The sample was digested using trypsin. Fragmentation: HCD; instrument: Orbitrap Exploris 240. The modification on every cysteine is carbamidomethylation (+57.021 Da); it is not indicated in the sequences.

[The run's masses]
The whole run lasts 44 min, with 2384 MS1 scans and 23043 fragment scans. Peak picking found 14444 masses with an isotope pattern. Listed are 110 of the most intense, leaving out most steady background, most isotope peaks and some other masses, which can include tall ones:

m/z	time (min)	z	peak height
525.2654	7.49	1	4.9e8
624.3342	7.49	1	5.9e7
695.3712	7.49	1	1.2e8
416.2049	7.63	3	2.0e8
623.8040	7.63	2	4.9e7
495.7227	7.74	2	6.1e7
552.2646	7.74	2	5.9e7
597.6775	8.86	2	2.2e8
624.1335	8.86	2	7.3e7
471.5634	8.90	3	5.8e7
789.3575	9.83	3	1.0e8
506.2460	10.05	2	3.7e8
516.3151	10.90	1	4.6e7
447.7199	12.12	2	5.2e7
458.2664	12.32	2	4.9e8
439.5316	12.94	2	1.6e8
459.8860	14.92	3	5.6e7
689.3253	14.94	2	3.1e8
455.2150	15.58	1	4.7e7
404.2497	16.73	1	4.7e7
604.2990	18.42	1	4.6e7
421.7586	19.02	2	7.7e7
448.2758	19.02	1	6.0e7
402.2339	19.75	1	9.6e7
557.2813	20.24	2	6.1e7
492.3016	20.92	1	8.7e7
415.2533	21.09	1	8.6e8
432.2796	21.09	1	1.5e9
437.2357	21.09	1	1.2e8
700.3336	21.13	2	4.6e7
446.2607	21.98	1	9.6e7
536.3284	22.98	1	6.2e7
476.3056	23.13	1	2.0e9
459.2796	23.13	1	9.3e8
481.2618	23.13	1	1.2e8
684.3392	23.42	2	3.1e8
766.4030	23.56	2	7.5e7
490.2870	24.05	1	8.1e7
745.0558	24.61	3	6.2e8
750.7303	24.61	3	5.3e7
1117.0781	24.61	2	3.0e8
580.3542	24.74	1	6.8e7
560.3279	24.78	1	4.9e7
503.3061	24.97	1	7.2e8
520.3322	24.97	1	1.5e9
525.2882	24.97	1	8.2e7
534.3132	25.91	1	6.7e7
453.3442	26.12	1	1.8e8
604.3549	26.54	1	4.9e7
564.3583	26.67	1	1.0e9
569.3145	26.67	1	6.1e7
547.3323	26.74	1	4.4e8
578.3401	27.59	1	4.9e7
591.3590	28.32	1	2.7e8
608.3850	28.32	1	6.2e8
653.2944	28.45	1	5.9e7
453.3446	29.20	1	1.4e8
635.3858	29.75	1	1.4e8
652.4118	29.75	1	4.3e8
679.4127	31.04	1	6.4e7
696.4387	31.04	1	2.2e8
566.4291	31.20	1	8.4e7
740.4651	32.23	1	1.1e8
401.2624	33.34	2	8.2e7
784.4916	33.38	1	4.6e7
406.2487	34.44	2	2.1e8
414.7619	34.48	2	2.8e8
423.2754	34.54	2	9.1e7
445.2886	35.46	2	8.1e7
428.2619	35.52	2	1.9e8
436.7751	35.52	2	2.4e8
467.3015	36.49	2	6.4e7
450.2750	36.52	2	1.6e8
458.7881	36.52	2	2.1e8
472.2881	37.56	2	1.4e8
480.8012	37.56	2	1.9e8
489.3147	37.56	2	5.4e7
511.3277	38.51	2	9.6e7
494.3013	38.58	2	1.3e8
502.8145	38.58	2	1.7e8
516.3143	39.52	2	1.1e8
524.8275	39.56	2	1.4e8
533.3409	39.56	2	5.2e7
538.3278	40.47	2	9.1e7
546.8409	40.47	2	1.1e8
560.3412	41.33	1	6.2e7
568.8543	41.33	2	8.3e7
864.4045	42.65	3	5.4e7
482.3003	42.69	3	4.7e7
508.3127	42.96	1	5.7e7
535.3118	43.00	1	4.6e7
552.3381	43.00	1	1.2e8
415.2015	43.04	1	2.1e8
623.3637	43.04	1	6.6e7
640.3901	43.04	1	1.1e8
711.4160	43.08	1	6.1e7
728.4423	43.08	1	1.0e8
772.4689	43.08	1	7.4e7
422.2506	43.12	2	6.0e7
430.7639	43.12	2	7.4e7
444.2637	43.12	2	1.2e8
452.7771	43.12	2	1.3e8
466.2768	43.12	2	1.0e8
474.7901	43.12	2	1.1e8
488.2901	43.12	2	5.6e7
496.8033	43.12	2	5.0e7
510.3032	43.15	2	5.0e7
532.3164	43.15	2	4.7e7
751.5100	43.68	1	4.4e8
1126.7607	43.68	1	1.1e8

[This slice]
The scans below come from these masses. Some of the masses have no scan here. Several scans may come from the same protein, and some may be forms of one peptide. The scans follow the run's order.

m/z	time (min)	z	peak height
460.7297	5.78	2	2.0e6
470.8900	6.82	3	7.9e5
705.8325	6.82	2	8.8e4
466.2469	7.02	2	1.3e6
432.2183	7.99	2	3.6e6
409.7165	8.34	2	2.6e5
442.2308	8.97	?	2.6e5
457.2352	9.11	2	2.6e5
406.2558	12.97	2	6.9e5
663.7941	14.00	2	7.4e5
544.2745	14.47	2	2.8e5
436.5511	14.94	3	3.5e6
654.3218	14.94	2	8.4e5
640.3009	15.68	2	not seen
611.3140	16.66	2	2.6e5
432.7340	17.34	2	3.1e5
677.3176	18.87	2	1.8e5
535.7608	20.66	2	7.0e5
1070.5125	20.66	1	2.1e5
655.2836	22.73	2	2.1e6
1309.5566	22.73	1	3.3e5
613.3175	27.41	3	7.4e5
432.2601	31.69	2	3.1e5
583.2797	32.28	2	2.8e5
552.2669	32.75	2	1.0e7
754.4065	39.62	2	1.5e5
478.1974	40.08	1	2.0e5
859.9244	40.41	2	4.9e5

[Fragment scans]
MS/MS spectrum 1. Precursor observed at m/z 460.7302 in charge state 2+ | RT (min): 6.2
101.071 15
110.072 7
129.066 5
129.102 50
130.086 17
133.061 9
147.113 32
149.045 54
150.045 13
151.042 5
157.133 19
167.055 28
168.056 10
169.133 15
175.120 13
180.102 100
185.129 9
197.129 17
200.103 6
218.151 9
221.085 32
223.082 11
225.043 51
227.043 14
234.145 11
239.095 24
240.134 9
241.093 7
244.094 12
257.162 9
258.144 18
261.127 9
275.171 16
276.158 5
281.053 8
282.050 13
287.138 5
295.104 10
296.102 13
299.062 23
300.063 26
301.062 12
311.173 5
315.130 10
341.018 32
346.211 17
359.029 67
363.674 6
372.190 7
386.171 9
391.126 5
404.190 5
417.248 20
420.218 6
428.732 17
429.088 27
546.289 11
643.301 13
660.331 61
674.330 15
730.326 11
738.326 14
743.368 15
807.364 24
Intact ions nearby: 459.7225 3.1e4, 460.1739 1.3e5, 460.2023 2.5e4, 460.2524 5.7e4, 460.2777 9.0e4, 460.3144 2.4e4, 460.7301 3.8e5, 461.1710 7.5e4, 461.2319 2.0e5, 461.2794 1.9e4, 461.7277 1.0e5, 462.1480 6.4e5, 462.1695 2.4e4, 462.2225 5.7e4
What each peak is: 147.113 y1 +K; 275.171 y2 +Q; 346.211 y3 +A; 417.248 y4 +A; 546.289 y5 +E; 660.331 y6 +N; 807.364 y7 +M(ox); 404.190 y7^2; 261.127 b2 +LM(ox); 129.102 y1-H2O; 130.086 y1-NH3; 257.162 y2-H2O; 258.144 y2-NH3; 643.301 y6-NH3; 743.368 y7-CH4SO; 372.190 y7-CH4SO^2; 197.129 b2-CH4SO; 311.173 b3-CH4SO; 428.732 prec-CH4SO^2; 315.130 int NEA; 391.126 int M(ox)NE; 101.071 immonium Q
Candidate: LM(ox)NEAAQK (99%)

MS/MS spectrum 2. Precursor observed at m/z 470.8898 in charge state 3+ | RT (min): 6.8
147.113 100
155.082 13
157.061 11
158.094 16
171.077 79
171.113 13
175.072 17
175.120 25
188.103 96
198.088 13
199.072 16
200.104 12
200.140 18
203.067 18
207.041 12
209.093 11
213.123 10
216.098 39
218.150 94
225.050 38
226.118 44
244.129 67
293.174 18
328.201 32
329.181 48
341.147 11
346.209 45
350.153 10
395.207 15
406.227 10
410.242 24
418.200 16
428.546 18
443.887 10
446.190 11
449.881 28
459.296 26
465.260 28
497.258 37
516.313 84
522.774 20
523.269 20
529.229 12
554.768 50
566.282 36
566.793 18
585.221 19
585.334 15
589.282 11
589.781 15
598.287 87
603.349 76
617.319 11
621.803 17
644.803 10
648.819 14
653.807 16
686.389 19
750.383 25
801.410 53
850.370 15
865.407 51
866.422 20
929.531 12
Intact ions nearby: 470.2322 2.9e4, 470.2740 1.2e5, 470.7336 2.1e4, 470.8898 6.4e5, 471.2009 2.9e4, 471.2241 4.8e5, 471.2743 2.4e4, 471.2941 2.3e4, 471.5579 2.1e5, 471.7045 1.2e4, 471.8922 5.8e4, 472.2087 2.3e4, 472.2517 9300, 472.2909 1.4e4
What each peak is: 147.113 y1 +K; 218.150 y2 +A; 346.209 y3 +Q; 459.296 y4 +L; 516.313 y5 +G; 603.349 y6 +S; 750.383 y7 +M(ox); 865.407 y8 +D; 497.258 y9^2 +K; 554.768 y10^2 +D; 598.287 y11^2 +S; 648.819 y12^2 +T; 216.098 b2 +NT; 200.140 y2-H2O; 328.201 y3-H2O; 329.181 y3-NH3; 585.334 y6-H2O; 293.174 y6-H2O^2; 686.389 y7-CH4SO; 801.410 y8-CH4SO; 465.260 y9-CH4SO^2; 522.774 y10-CH4SO^2; 589.282 y11-H2O^2; 589.781 y11-NH3^2; 198.088 b2-H2O; 199.072 b2-NH3; 529.229 b5-NH3; 188.103 a2; 171.113 int GL; 175.072 int SD-CO; 200.104 int QA; 203.067 int SD; 244.129 int DK; 446.190 int SDKD
Candidate: NTSDKDM(ox)SGLQAK (99%)

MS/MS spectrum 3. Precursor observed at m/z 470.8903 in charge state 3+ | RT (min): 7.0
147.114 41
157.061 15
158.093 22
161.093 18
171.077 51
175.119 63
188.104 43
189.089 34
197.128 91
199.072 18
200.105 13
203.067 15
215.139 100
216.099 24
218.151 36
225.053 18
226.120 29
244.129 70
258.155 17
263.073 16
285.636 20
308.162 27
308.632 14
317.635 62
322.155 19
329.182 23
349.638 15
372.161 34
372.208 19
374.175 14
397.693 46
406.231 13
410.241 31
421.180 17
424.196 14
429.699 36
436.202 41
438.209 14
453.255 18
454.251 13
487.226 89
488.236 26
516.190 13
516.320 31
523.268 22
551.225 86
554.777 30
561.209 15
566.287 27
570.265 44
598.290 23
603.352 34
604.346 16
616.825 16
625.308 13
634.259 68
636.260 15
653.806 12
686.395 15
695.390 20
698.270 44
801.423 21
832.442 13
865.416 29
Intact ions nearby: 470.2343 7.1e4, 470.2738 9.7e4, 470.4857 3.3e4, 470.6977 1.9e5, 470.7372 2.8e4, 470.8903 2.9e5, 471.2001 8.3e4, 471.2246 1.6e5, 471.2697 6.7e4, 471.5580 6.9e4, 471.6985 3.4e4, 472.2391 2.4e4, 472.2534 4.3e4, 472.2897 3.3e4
The same precursor as scan 2 and at about the same time. The peaks in common include scan 2's b2, y1, y2, y5, y6, y8, y10^2 and y11^2.
What each peak is: 147.114 y1 +K; 218.151 y2 +A; 516.320 y5 +GLQ; 603.352 y6 +S; 865.416 y8 +DM(ox); 554.777 y10^2 +DK; 598.290 y11^2 +S; 216.099 b2 +NT; 329.182 y3-NH3; 566.287 y11-CH4SO^2; 199.072 b2-NH3; 188.104 a2
Candidate: NTSDKDM(ox)SGLQAK (99%)

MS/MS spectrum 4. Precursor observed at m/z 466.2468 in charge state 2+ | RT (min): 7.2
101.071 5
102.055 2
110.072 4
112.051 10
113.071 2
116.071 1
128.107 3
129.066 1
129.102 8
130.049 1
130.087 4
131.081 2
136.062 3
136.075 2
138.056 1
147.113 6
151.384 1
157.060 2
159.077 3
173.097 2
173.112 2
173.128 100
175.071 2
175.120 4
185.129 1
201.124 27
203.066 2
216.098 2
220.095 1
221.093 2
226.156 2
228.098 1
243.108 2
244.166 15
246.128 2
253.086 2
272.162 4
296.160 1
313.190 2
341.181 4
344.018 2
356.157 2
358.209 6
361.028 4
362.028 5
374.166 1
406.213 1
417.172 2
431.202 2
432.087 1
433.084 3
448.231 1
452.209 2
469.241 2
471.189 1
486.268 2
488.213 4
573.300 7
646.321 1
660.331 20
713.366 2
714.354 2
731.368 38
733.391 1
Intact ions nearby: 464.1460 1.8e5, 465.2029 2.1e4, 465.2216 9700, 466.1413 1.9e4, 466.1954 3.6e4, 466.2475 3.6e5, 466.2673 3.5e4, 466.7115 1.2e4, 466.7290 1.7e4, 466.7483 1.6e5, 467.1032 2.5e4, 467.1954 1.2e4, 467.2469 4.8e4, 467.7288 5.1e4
What each peak is: 147.113 y1 +K; 244.166 y2 +P; 358.209 y3 +N; 486.268 y4 +Q; 573.300 y5 +S; 660.331 y6 +S; 731.368 y7 +A; 201.124 b2 +SL; 272.162 b3 +A; 129.102 y1-H2O; 130.087 y1-NH3; 226.156 y2-H2O; 469.241 y4-NH3; 341.181 b4-H2O; 173.128 a2; 131.081 int AS-CO; 157.060 int SS-H2O; 159.077 int AS; 175.071 int SS; 185.129 int LA; 216.098 int SQ; 243.108 int QN; 374.166 int ASSQ; 417.172 int SSQN; 101.071 immonium Q
Candidate: SLASSQNPK (99%)

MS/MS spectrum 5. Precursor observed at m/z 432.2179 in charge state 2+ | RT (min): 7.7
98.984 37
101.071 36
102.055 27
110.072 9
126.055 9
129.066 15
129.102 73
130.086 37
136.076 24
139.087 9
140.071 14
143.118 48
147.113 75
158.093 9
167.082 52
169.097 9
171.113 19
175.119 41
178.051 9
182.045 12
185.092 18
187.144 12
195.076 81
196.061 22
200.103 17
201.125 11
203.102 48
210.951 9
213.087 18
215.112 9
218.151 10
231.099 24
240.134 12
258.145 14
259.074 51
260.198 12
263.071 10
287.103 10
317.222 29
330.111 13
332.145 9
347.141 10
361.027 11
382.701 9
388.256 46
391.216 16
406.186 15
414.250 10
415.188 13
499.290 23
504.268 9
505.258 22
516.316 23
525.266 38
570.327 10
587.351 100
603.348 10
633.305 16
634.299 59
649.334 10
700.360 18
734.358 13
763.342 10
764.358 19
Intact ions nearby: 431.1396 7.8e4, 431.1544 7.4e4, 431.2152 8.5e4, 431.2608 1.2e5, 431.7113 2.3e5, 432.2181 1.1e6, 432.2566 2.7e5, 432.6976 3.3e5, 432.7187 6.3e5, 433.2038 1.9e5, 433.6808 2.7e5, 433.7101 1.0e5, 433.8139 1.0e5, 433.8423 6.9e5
What each peak is: 147.113 y1 +K; 260.198 y2 +L; 317.222 y3 +G; 388.256 y4 +A; 516.316 y5 +Q; 587.351 y6 +A; 129.102 y1-H2O; 130.086 y1-NH3; 499.290 y5-NH3; 570.327 y6-NH3; 213.087 b2-CH4SO; 259.074 b2-H2O; 330.111 b3-H2O; 102.055 a1; 347.141 int M(ox)AQ; 101.071 immonium Q
Candidate: EM(ox)AQAGLK (90%)
Looks chimeric with: TEEVCAR, charge 2, m/z 432.70; its peaks: 175.119 y1; 231.099 b2; 406.186 y3; 505.258 y4; 634.299 y5; 763.342 y6

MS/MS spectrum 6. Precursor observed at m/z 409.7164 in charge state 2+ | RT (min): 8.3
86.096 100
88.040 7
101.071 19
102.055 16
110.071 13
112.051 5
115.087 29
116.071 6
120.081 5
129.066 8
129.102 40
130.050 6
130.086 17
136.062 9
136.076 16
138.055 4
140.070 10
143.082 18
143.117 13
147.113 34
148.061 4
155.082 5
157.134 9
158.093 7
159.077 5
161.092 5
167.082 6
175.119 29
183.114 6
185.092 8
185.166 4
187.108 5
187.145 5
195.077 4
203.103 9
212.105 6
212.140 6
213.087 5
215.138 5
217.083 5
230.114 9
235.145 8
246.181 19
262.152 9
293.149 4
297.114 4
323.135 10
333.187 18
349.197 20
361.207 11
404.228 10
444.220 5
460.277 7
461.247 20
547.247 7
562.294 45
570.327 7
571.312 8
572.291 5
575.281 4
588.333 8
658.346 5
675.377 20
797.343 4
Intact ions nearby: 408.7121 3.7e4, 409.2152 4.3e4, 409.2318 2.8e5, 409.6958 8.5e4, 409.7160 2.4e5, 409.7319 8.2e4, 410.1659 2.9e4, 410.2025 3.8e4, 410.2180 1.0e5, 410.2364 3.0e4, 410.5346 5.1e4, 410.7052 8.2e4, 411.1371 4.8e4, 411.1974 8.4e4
What each peak is: 147.113 y1 +K; 246.181 y2 +V; 361.207 y3 +D; 460.277 y4 +V; 588.333 y5 +Q; 129.102 y1-H2O; 130.086 y1-NH3; 570.327 y5-H2O; 571.312 y5-NH3; 213.087 b2-H2O; 102.055 a1; 203.103 a2; 88.040 immonium D; 101.071 immonium Q
Candidate: ETQVDVK (99%)
Looks chimeric with: AALTQASR, charge 2, m/z 409.23; its peaks: 143.082 b2; 175.119 y1; 262.152 y2; 333.187 y3; 461.247 y4; 562.294 y5; 675.377 y6

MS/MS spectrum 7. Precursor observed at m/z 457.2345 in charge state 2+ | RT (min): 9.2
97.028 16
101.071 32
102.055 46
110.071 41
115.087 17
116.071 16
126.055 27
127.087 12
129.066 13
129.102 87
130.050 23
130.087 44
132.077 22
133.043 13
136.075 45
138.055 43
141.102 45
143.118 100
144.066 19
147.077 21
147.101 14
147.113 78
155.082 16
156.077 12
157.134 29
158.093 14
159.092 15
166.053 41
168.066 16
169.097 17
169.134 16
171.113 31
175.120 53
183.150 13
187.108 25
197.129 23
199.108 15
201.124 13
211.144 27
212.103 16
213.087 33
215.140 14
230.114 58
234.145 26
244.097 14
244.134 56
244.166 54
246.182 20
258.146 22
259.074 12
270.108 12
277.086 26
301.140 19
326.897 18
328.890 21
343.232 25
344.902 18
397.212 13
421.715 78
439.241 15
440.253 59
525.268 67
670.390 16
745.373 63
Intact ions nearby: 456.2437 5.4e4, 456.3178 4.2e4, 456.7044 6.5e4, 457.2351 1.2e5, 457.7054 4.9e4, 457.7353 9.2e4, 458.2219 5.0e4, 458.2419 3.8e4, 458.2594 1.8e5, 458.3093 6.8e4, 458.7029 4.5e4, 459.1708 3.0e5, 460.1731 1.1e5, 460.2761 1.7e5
What each peak is: 147.113 y1 +K; 246.182 y2 +V; 343.232 y3 +P; 745.373 y7; 421.715 y8^2 +P; 169.097 b2 +AP; 129.102 y1-H2O; 130.087 y1-NH3; 141.102 a2; 102.055 immonium E
Candidate: APGDETPVK (99%)

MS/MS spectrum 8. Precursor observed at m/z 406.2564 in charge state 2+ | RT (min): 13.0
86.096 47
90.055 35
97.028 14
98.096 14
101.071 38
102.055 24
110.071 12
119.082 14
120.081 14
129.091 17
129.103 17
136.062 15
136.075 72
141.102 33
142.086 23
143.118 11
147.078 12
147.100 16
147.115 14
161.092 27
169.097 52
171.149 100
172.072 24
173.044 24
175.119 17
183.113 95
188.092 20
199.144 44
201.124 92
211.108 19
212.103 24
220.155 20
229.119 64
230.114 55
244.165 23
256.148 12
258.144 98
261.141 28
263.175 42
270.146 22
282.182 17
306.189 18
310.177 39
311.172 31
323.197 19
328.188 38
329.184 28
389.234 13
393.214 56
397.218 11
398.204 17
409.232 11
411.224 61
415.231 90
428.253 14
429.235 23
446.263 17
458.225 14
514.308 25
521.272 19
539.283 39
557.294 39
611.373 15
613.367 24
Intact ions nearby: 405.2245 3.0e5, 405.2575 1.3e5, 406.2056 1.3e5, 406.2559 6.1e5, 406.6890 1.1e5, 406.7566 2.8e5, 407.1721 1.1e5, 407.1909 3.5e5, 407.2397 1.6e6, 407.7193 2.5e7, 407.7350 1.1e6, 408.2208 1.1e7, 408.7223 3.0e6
What each peak is: 147.115 y1 +K; 415.231 y4 +PNG; 613.367 y6 +VV; 199.144 b2 +VV; 129.103 y1-H2O; 397.218 y4-H2O; 398.204 y4-NH3; 171.149 a2
Candidate: VVVVPNGK (98%)

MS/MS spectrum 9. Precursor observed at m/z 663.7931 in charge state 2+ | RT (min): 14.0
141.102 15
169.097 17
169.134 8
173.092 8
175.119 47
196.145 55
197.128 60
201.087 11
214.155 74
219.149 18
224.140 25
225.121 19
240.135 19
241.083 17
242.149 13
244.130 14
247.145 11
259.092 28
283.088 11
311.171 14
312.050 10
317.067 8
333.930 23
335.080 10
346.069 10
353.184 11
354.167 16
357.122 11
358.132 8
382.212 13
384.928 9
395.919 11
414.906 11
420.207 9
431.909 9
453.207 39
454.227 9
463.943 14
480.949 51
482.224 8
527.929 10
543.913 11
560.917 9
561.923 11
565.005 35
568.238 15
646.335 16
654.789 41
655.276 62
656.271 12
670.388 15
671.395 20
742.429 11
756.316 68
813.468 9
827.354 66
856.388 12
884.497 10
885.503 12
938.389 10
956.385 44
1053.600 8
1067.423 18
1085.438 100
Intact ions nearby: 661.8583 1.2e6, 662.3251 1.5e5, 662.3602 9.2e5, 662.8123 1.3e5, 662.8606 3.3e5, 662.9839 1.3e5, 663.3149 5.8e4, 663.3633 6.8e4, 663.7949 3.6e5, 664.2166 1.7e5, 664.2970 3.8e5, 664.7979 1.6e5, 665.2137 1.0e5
What each peak is: 175.119 y1 +R; 453.207 y3 +YD; 568.238 y4 +D; 655.276 y5 +S; 756.316 y6 +T; 827.354 y7 +A; 956.385 y8 +E; 1085.438 y9 +E; 242.149 b2 +QI; 938.389 y8-H2O; 1067.423 y9-H2O; 224.140 b2-H2O; 225.121 b2-NH3; 353.184 b3-H2O; 354.167 b3-NH3; 482.224 b4-H2O; 214.155 a2; 654.789 prec-H2O^2; 173.092 int AT; 201.087 int EA; 241.083 int EE-H2O; 259.092 int EE
Candidate: QIEEATSDYDR (99%)

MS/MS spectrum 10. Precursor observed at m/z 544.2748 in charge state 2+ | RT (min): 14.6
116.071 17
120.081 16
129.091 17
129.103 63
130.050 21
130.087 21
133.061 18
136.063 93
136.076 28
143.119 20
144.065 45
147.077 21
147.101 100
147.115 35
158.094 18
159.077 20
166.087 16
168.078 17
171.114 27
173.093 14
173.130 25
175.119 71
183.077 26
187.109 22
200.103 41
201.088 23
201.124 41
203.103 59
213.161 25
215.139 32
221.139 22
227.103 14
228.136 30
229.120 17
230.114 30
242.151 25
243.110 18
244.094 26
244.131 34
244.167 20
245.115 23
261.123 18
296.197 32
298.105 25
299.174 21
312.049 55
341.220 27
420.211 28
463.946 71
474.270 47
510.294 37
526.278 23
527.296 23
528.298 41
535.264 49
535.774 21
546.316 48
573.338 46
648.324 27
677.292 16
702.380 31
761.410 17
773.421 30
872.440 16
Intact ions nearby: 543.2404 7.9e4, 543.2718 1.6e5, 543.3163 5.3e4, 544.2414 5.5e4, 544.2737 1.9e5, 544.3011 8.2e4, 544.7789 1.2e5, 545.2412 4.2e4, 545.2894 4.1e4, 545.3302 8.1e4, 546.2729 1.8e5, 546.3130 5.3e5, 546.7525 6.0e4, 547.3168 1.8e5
What each peak is: 175.119 y1 +R; 474.270 y4 +AID; 573.338 y5 +V; 702.380 y6 +E; 773.421 y7 +A; 168.078 b2-H2O; 298.105 b3-NH3; 158.094 a2; 535.264 prec-H2O^2
Candidate: QGEAEVAIDR (99%)

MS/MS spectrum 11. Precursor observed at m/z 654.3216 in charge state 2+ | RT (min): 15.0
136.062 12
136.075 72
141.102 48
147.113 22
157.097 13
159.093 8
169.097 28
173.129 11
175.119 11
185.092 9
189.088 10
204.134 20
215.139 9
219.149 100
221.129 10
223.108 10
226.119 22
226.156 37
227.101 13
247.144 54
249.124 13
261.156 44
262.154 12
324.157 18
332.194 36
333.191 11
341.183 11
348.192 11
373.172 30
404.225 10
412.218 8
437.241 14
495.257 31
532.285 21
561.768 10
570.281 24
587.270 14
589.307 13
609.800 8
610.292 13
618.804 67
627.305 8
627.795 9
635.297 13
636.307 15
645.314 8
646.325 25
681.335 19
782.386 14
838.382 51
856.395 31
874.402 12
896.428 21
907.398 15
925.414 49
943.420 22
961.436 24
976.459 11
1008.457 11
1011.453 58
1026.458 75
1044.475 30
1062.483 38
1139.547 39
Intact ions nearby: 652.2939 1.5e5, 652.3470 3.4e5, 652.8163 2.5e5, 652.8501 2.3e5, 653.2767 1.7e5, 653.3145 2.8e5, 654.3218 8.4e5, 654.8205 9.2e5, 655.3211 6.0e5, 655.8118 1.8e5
What each peak is: 147.113 y1 +K; 204.134 y2 +G; 261.156 y3 +G; 332.194 y4 +A; 495.257 y5 +Y; 681.335 y6 +W; 782.386 y7 +T; 896.428 y8 +N; 1011.453 y9 +D; 1139.547 y10 +K; 570.281 y10^2; 618.804 y11^2 +P; 169.097 b2 +AP; 412.218 b4 +KD; 627.305 b6 +NT; 976.459 b8 +WY; 561.768 y10-NH3^2; 609.800 y11-H2O^2; 141.102 a2; 645.314 prec-H2O^2; 226.156 int PK; 341.183 int PKD; 136.075 immonium Y; 159.093 immonium W
Candidate: APKDNTWYAGGK (99%)

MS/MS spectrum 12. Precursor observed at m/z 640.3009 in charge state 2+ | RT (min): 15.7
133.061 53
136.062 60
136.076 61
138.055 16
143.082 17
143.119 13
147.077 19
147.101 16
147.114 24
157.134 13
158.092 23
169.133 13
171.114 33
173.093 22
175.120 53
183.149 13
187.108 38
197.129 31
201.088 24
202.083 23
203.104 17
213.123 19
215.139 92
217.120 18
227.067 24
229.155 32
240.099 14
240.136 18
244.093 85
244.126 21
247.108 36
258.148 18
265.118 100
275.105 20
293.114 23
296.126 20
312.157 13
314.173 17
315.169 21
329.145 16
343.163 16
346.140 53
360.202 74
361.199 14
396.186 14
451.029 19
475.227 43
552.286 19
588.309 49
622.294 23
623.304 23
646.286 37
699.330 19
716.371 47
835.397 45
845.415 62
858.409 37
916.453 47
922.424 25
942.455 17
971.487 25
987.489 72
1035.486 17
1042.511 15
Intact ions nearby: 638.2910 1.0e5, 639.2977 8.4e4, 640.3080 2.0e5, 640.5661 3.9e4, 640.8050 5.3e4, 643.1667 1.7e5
What each peak is: 175.120 y1 +R; 360.202 y3 +GQ; 475.227 y4 +D; 588.309 y5 +I; 716.371 y6 +Q; 845.415 y7 +E; 916.453 y8 +A; 987.489 y9 +A; 293.114 b2 +EY; 158.092 y1-NH3; 275.105 b2-H2O; 346.140 b3-H2O; 265.118 a2; 329.145 int AEQ; 136.076 immonium Y
Candidate: EYAAEQIDGQR (99%)

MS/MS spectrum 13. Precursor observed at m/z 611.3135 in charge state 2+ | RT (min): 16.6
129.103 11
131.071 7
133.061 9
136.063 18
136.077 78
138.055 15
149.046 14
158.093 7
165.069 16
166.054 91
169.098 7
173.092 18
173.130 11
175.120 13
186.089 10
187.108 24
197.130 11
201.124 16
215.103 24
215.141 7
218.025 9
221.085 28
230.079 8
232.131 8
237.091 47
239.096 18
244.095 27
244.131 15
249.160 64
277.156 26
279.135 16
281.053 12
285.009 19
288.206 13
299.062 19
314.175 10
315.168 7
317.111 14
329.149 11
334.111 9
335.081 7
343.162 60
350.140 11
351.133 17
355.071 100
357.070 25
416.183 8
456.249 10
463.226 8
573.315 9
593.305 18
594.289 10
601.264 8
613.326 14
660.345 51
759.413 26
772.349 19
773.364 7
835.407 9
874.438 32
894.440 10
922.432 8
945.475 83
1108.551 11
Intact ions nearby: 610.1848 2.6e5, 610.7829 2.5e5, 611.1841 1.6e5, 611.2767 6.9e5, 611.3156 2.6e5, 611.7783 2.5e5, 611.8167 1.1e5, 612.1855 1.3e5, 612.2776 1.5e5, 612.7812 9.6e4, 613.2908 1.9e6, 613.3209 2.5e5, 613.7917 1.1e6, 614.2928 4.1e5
What each peak is: 175.120 y1 +R; 573.315 y5; 660.345 y6 +S; 759.413 y7 +V; 874.438 y8 +D; 945.475 y9 +A; 1108.551 y10 +Y; 277.156 b2 +LY; 463.226 b4 +AD; 158.093 y1-NH3; 249.160 a2; 315.168 int VSQ; 136.077 immonium Y
Candidate: LYADVSQGNVR (99%)
Source protein: Uncharacterized lipoprotein YajG (yajG, P0ADA5, Escherichia coli)

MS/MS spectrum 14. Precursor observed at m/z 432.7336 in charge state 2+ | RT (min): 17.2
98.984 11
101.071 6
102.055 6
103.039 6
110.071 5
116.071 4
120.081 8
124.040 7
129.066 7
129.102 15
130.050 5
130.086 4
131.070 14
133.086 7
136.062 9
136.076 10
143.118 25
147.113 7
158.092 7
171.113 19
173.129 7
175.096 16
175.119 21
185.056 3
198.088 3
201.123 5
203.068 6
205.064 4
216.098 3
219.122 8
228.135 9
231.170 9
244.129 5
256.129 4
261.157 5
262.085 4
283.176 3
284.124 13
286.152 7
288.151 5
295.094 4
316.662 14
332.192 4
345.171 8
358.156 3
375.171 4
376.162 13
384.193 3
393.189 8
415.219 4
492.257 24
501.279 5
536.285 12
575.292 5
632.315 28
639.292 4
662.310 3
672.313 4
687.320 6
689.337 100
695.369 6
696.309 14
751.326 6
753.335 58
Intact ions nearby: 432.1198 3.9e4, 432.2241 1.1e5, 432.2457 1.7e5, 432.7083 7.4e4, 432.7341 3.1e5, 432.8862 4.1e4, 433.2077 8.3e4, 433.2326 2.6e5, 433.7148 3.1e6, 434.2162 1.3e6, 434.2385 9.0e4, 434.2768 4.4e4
What each peak is: 147.113 y1 +K; 261.157 y2 +N; 332.192 y3 +A; 536.285 y5 +GF; 129.066 b2 +AG; 216.098 b3 +S; 129.102 y1-H2O; 130.086 y1-NH3; 244.129 y2-NH3; 198.088 b3-H2O; 101.071 a2; 120.081 immonium F
Candidate: AGSLGFANK (90%)

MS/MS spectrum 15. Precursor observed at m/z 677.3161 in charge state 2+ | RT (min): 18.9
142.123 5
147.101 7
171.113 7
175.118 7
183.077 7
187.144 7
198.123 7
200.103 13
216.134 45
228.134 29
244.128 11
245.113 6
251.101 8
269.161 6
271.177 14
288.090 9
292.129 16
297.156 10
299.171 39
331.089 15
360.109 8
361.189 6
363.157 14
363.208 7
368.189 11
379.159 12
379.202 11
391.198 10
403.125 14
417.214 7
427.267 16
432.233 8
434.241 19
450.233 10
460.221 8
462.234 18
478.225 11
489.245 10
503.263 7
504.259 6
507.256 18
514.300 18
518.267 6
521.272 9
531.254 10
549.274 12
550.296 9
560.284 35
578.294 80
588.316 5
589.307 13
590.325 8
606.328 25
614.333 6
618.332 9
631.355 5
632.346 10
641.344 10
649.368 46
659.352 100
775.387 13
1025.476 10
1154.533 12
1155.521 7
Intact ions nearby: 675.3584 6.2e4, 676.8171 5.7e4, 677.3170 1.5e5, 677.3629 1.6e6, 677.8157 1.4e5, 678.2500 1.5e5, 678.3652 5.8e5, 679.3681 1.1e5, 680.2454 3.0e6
What each peak is: 175.118 y1 +R; 518.267 y5; 589.307 y6 +A; 775.387 y7 +W; 1025.476 y9 +SY; 1154.533 y10 +E; 200.103 b2 +AQ; 183.077 b2-NH3
Candidate: AQESYWAGNATR (90%)

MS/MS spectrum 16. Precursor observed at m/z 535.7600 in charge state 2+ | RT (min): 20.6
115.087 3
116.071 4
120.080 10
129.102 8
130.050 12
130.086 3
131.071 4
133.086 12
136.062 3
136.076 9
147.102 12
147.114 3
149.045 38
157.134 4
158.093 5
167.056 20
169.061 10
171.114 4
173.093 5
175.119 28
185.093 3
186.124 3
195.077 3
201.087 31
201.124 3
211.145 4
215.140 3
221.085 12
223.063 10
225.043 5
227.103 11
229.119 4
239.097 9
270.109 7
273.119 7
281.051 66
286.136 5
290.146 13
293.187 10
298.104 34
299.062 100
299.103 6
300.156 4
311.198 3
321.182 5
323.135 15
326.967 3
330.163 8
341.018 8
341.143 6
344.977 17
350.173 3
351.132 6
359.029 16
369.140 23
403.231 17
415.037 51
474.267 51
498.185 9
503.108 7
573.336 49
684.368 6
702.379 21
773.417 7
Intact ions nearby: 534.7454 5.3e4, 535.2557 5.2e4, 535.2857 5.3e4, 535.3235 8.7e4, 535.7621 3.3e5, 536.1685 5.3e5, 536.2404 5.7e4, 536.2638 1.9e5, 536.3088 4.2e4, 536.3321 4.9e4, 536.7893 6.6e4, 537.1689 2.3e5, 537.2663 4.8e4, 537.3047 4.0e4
Relative to scan 10, the neutral mass is about 17.03 Da lighter. The peaks in common include scan 10's y1, y4, y5, y6 and y7.
What each peak is: 175.119 y1 +R; 290.146 y2 +D; 403.231 y3 +I; 474.267 y4 +A; 573.336 y5 +V; 702.379 y6 +E; 773.417 y7 +A; 169.061 b2 +(pyro)-QG; 298.104 b3 +E; 369.140 b4 +A; 498.185 b5 +E; 158.093 y1-NH3; 273.119 y2-NH3; 684.368 y6-H2O; 351.132 b4-H2O; 270.109 a3; 341.143 a4; 300.156 int AEV
Candidate: (pyro)-QGEAEVAIDR (99%)

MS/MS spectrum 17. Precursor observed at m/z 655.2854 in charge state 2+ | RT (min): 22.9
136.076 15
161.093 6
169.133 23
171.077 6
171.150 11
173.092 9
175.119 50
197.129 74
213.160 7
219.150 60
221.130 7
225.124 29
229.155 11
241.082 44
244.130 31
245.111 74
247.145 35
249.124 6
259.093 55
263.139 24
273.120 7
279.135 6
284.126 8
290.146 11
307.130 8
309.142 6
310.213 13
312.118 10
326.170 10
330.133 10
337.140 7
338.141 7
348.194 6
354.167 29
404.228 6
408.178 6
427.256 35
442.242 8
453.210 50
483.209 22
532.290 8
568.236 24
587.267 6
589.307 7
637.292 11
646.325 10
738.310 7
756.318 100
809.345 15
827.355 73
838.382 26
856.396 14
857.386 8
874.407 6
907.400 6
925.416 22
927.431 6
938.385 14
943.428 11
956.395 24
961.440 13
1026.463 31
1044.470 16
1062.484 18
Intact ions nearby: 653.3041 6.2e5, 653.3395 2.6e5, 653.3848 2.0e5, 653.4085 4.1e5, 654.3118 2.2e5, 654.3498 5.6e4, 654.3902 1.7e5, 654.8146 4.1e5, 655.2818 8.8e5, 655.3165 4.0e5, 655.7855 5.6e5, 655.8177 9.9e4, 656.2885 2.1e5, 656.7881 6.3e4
Against scan 9, this peptide measures about 17.02 Da lighter. Recurring here: that scan's y1, y3, y4, y6, y7 and y8.
What each peak is: 175.119 y1 +R; 290.146 y2 +D; 453.210 y3 +Y; 568.236 y4 +D; 756.318 y6 +TS; 827.355 y7 +A; 956.395 y8 +E; 225.124 b2 +(pyro)-QI; 354.167 b3 +E; 483.209 b4 +E; 273.120 y2-NH3; 738.310 y6-H2O; 809.345 y7-H2O; 938.385 y8-H2O; 337.140 b3-NH3; 197.129 a2; 326.170 a3; 173.092 int AT; 241.082 int EE-H2O; 259.093 int EE; 312.118 int EEA-H2O; 330.133 int EEA; 136.076 immonium Y
Candidate: (pyro)-QIEEATSDYDR (99%)

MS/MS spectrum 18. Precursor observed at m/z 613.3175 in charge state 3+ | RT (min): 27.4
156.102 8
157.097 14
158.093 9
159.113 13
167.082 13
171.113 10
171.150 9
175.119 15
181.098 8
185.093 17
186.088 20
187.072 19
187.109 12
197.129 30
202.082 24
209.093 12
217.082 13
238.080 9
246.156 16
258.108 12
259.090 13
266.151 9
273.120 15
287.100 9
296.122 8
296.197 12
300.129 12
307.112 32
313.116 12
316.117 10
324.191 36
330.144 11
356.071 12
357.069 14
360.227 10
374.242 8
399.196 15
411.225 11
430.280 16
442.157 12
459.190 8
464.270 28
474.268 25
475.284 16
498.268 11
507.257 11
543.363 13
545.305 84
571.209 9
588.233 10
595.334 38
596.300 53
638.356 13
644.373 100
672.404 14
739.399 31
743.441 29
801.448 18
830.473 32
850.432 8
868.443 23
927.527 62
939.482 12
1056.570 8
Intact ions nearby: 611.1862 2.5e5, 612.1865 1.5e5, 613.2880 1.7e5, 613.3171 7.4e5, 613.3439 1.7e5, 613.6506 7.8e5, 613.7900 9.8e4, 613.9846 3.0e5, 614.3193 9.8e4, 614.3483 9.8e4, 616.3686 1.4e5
What each peak is: 360.227 y3 +NVK; 474.268 y4 +N; 545.305 y5 +A; 644.373 y6 +V; 743.441 y7 +V; 830.473 y8 +S; 927.527 y9 +P; 464.270 y9^2; 1056.570 y10 +E; 324.191 b3 +(pyro)-QIV; 411.225 b4 +S; 596.300 b6 +NA; 507.257 b5-H2O; 197.129 a2; 296.197 a3; 157.097 int PS-CO; 158.093 int NA-CO; 159.113 int VS-CO; 167.082 int PS-H2O; 171.113 int VA; 185.093 int PS; 186.088 int NA; 187.072 int GE; 187.109 int VS; 202.082 int SN; 258.108 int AGE; 273.120 int SNA; 300.129 int ANN; 316.117 int GEE
Candidate: (pyro)-QIVSNAGEEPSVVANNVK (99%)
Looks chimeric with: GDNAETYTGGLK, charge 2, m/z 613.30; its peaks: 287.100 b3; 374.242 y4; 475.284 y5; 638.356 y6; 739.399 y7; 868.443 y8; 939.482 y9

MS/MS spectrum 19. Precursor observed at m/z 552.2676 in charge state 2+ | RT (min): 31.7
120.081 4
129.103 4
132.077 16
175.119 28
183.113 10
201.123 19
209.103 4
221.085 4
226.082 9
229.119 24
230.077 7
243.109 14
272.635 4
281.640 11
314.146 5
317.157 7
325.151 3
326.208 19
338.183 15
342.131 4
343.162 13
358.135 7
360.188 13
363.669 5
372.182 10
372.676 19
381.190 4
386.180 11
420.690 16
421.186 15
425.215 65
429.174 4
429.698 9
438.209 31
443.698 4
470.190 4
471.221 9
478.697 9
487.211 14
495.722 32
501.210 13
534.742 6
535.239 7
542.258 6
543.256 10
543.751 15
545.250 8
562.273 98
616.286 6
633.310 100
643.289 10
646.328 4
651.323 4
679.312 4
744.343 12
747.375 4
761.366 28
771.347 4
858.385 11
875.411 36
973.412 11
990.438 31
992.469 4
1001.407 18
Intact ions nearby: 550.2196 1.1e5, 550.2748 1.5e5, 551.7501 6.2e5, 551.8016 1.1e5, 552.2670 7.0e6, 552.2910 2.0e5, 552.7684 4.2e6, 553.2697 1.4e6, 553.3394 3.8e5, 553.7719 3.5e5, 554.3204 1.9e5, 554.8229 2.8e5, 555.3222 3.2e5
What each peak is: 175.119 y1 +R; 338.183 y2 +Y; 425.215 y3 +S; 562.273 y4 +H; 281.640 y4^2; 633.310 y5 +A; 317.157 y5^2; 761.366 y6 +Q; 381.190 y6^2; 875.411 y7 +N; 438.209 y7^2; 990.438 y8 +D; 495.722 y8^2; 229.119 b2 +LD; 343.162 b3 +N; 471.221 b4 +Q; 542.258 b5 +A; 679.312 b6 +H; 545.250 y4-NH3; 272.635 y4-H2O^2; 616.286 y5-NH3; 744.343 y6-NH3; 372.182 y6-H2O^2; 372.676 y6-NH3^2; 858.385 y7-NH3; 429.698 y7-NH3^2; 973.412 y8-NH3; 487.211 y8-NH3^2; 325.151 b3-H2O; 201.123 a2; 651.323 a6; 543.256 prec-H2O^2; 543.751 prec-NH3^2; 209.103 int AH; 230.077 int DN; 243.109 int NQ; 314.146 int NQA; 358.135 int DNQ; 429.174 int DNQA
Candidate: LDNQAHSYR (99%)

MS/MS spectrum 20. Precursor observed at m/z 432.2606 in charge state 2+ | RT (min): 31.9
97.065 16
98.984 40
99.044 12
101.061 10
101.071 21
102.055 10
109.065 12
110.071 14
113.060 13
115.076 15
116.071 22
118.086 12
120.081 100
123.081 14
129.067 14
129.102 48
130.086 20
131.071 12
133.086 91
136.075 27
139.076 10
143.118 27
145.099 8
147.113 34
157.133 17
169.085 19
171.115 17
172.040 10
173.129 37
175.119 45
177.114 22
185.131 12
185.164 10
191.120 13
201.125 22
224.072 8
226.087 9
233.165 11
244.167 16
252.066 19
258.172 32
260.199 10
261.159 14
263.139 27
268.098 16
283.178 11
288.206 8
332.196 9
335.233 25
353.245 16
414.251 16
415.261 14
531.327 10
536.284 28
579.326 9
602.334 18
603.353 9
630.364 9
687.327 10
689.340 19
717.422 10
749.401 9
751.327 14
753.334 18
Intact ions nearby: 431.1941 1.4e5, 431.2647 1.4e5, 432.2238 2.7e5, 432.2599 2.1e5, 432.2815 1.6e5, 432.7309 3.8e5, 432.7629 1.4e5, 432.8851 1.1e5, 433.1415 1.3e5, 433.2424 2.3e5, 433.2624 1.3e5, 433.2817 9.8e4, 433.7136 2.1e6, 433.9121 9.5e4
What each peak is: 175.119 y1 +R; 288.206 y2 +L; 603.353 y5 +AFP; 261.159 b2 +IF; 332.196 b3 +A; 233.165 a2; 120.081 immonium F
Candidate: IFAFPLR (60%)

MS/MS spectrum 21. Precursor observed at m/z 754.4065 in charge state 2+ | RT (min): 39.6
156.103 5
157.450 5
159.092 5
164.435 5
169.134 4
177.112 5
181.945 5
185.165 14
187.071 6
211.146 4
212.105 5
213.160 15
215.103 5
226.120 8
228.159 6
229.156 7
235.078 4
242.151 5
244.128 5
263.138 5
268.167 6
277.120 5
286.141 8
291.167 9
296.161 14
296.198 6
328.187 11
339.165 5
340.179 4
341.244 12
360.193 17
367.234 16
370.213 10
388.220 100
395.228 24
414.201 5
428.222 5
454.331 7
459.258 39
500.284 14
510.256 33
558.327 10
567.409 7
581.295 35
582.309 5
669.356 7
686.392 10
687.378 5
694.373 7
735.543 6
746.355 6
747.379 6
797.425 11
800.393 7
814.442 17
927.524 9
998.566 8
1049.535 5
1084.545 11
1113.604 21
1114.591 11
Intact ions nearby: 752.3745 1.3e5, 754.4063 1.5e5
What each peak is: 291.167 y3 +GSK; 388.220 y4 +P; 459.258 y5 +A; 558.327 y6 +V; 686.392 y7 +Q; 814.442 y8 +Q; 927.524 y9 +L; 998.566 y10 +A; 1113.604 y11 +D; 296.161 b3 +(pyro)-QAL; 395.228 b4 +V; 510.256 b5 +D; 581.295 b6 +A; 694.373 b7 +L; 370.213 y4-H2O; 669.356 y7-NH3; 797.425 y8-NH3; 268.167 a3; 367.234 a4; 185.165 int LV-CO; 187.071 int DA; 213.160 int LV; 215.103 int VD; 226.120 int APG; 242.151 int LQ; 286.141 int VDA; 328.187 int LVD
Candidate: (pyro)-QALVDALQQVAPGSK (90%)

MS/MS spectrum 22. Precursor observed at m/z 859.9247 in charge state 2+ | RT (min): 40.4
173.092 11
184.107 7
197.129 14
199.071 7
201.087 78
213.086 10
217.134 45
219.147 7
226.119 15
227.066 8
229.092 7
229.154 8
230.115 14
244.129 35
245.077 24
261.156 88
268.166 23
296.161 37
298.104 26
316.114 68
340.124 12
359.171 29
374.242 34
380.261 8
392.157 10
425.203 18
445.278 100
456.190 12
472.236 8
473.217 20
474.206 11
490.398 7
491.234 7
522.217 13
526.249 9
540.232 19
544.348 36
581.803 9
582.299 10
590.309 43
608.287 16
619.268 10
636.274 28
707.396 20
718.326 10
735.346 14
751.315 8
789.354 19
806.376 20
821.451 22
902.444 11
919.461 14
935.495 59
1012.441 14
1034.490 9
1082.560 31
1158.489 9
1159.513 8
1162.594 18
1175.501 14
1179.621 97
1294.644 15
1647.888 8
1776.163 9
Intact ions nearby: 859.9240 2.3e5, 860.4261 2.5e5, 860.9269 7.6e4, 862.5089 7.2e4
What each peak is: 261.156 y2 +NK; 374.242 y3 +L; 445.278 y4 +A; 544.348 y5 +V; 821.451 y7 +NY; 935.495 y8 +N; 1082.560 y9 +F; 1179.621 y10 +P; 590.309 y10^2; 1294.644 y11 +D; 296.161 b3 +(pyro)-QLA; 425.203 b4 +E; 540.232 b5 +D; 1012.441 b9; 1175.501 b10 +Y; 244.129 y2-NH3; 1162.594 y10-NH3; 581.803 y10-NH3^2; 522.217 b5-H2O; 619.268 b6-H2O; 1158.489 b10-NH3; 197.129 a2; 268.166 a3; 173.092 int AE-CO; 201.087 int AE; 213.086 int DP; 227.066 int ED-H2O; 229.092 int NN; 245.077 int ED; 298.104 int AED-H2O; 316.114 int AED; 359.171 int PFN; 392.157 int NNY; 473.217 int PFNN; 636.274 int PFNNY; 735.346 int PFNNYV; 582.299 y10-NH3^2 M+1
Candidate: (pyro)-QLAEDPFNNYVALNK (99%)

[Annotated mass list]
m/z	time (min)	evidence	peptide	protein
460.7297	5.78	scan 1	LM(ox)NEAAQK	-
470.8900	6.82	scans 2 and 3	NTSDKDM(ox)SGLQAK	-
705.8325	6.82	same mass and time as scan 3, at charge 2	NTSDKDM(ox)SGLQAK	-
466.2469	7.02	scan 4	SLASSQNPK	-
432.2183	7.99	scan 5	EM(ox)AQAGLK	-
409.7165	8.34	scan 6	ETQVDVK	-
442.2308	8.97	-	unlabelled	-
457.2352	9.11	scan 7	APGDETPVK	-
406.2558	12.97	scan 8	VVVVPNGK	-
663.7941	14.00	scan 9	QIEEATSDYDR	-
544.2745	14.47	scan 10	QGEAEVAIDR	-
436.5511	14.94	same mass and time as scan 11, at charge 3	APKDNTWYAGGK	-
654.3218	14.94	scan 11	APKDNTWYAGGK	-
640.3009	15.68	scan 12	EYAAEQIDGQR	-
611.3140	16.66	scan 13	LYADVSQGNVR	yajG
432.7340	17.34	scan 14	AGSLGFANK	-
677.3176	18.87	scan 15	AQESYWAGNATR	-
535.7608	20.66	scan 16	(pyro)-QGEAEVAIDR	-
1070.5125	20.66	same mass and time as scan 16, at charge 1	(pyro)-QGEAEVAIDR	-
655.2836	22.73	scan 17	(pyro)-QIEEATSDYDR	-
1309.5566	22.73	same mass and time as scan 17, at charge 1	(pyro)-QIEEATSDYDR	-
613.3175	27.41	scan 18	(pyro)-QIVSNAGEEPSVVANNVK	-
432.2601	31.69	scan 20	IFAFPLR (uncertain)	-
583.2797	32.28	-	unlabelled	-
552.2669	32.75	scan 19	LDNQAHSYR	-
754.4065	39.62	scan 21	(pyro)-QALVDALQQVAPGSK	-
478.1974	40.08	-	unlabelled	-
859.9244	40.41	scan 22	(pyro)-QLAEDPFNNYVALNK	-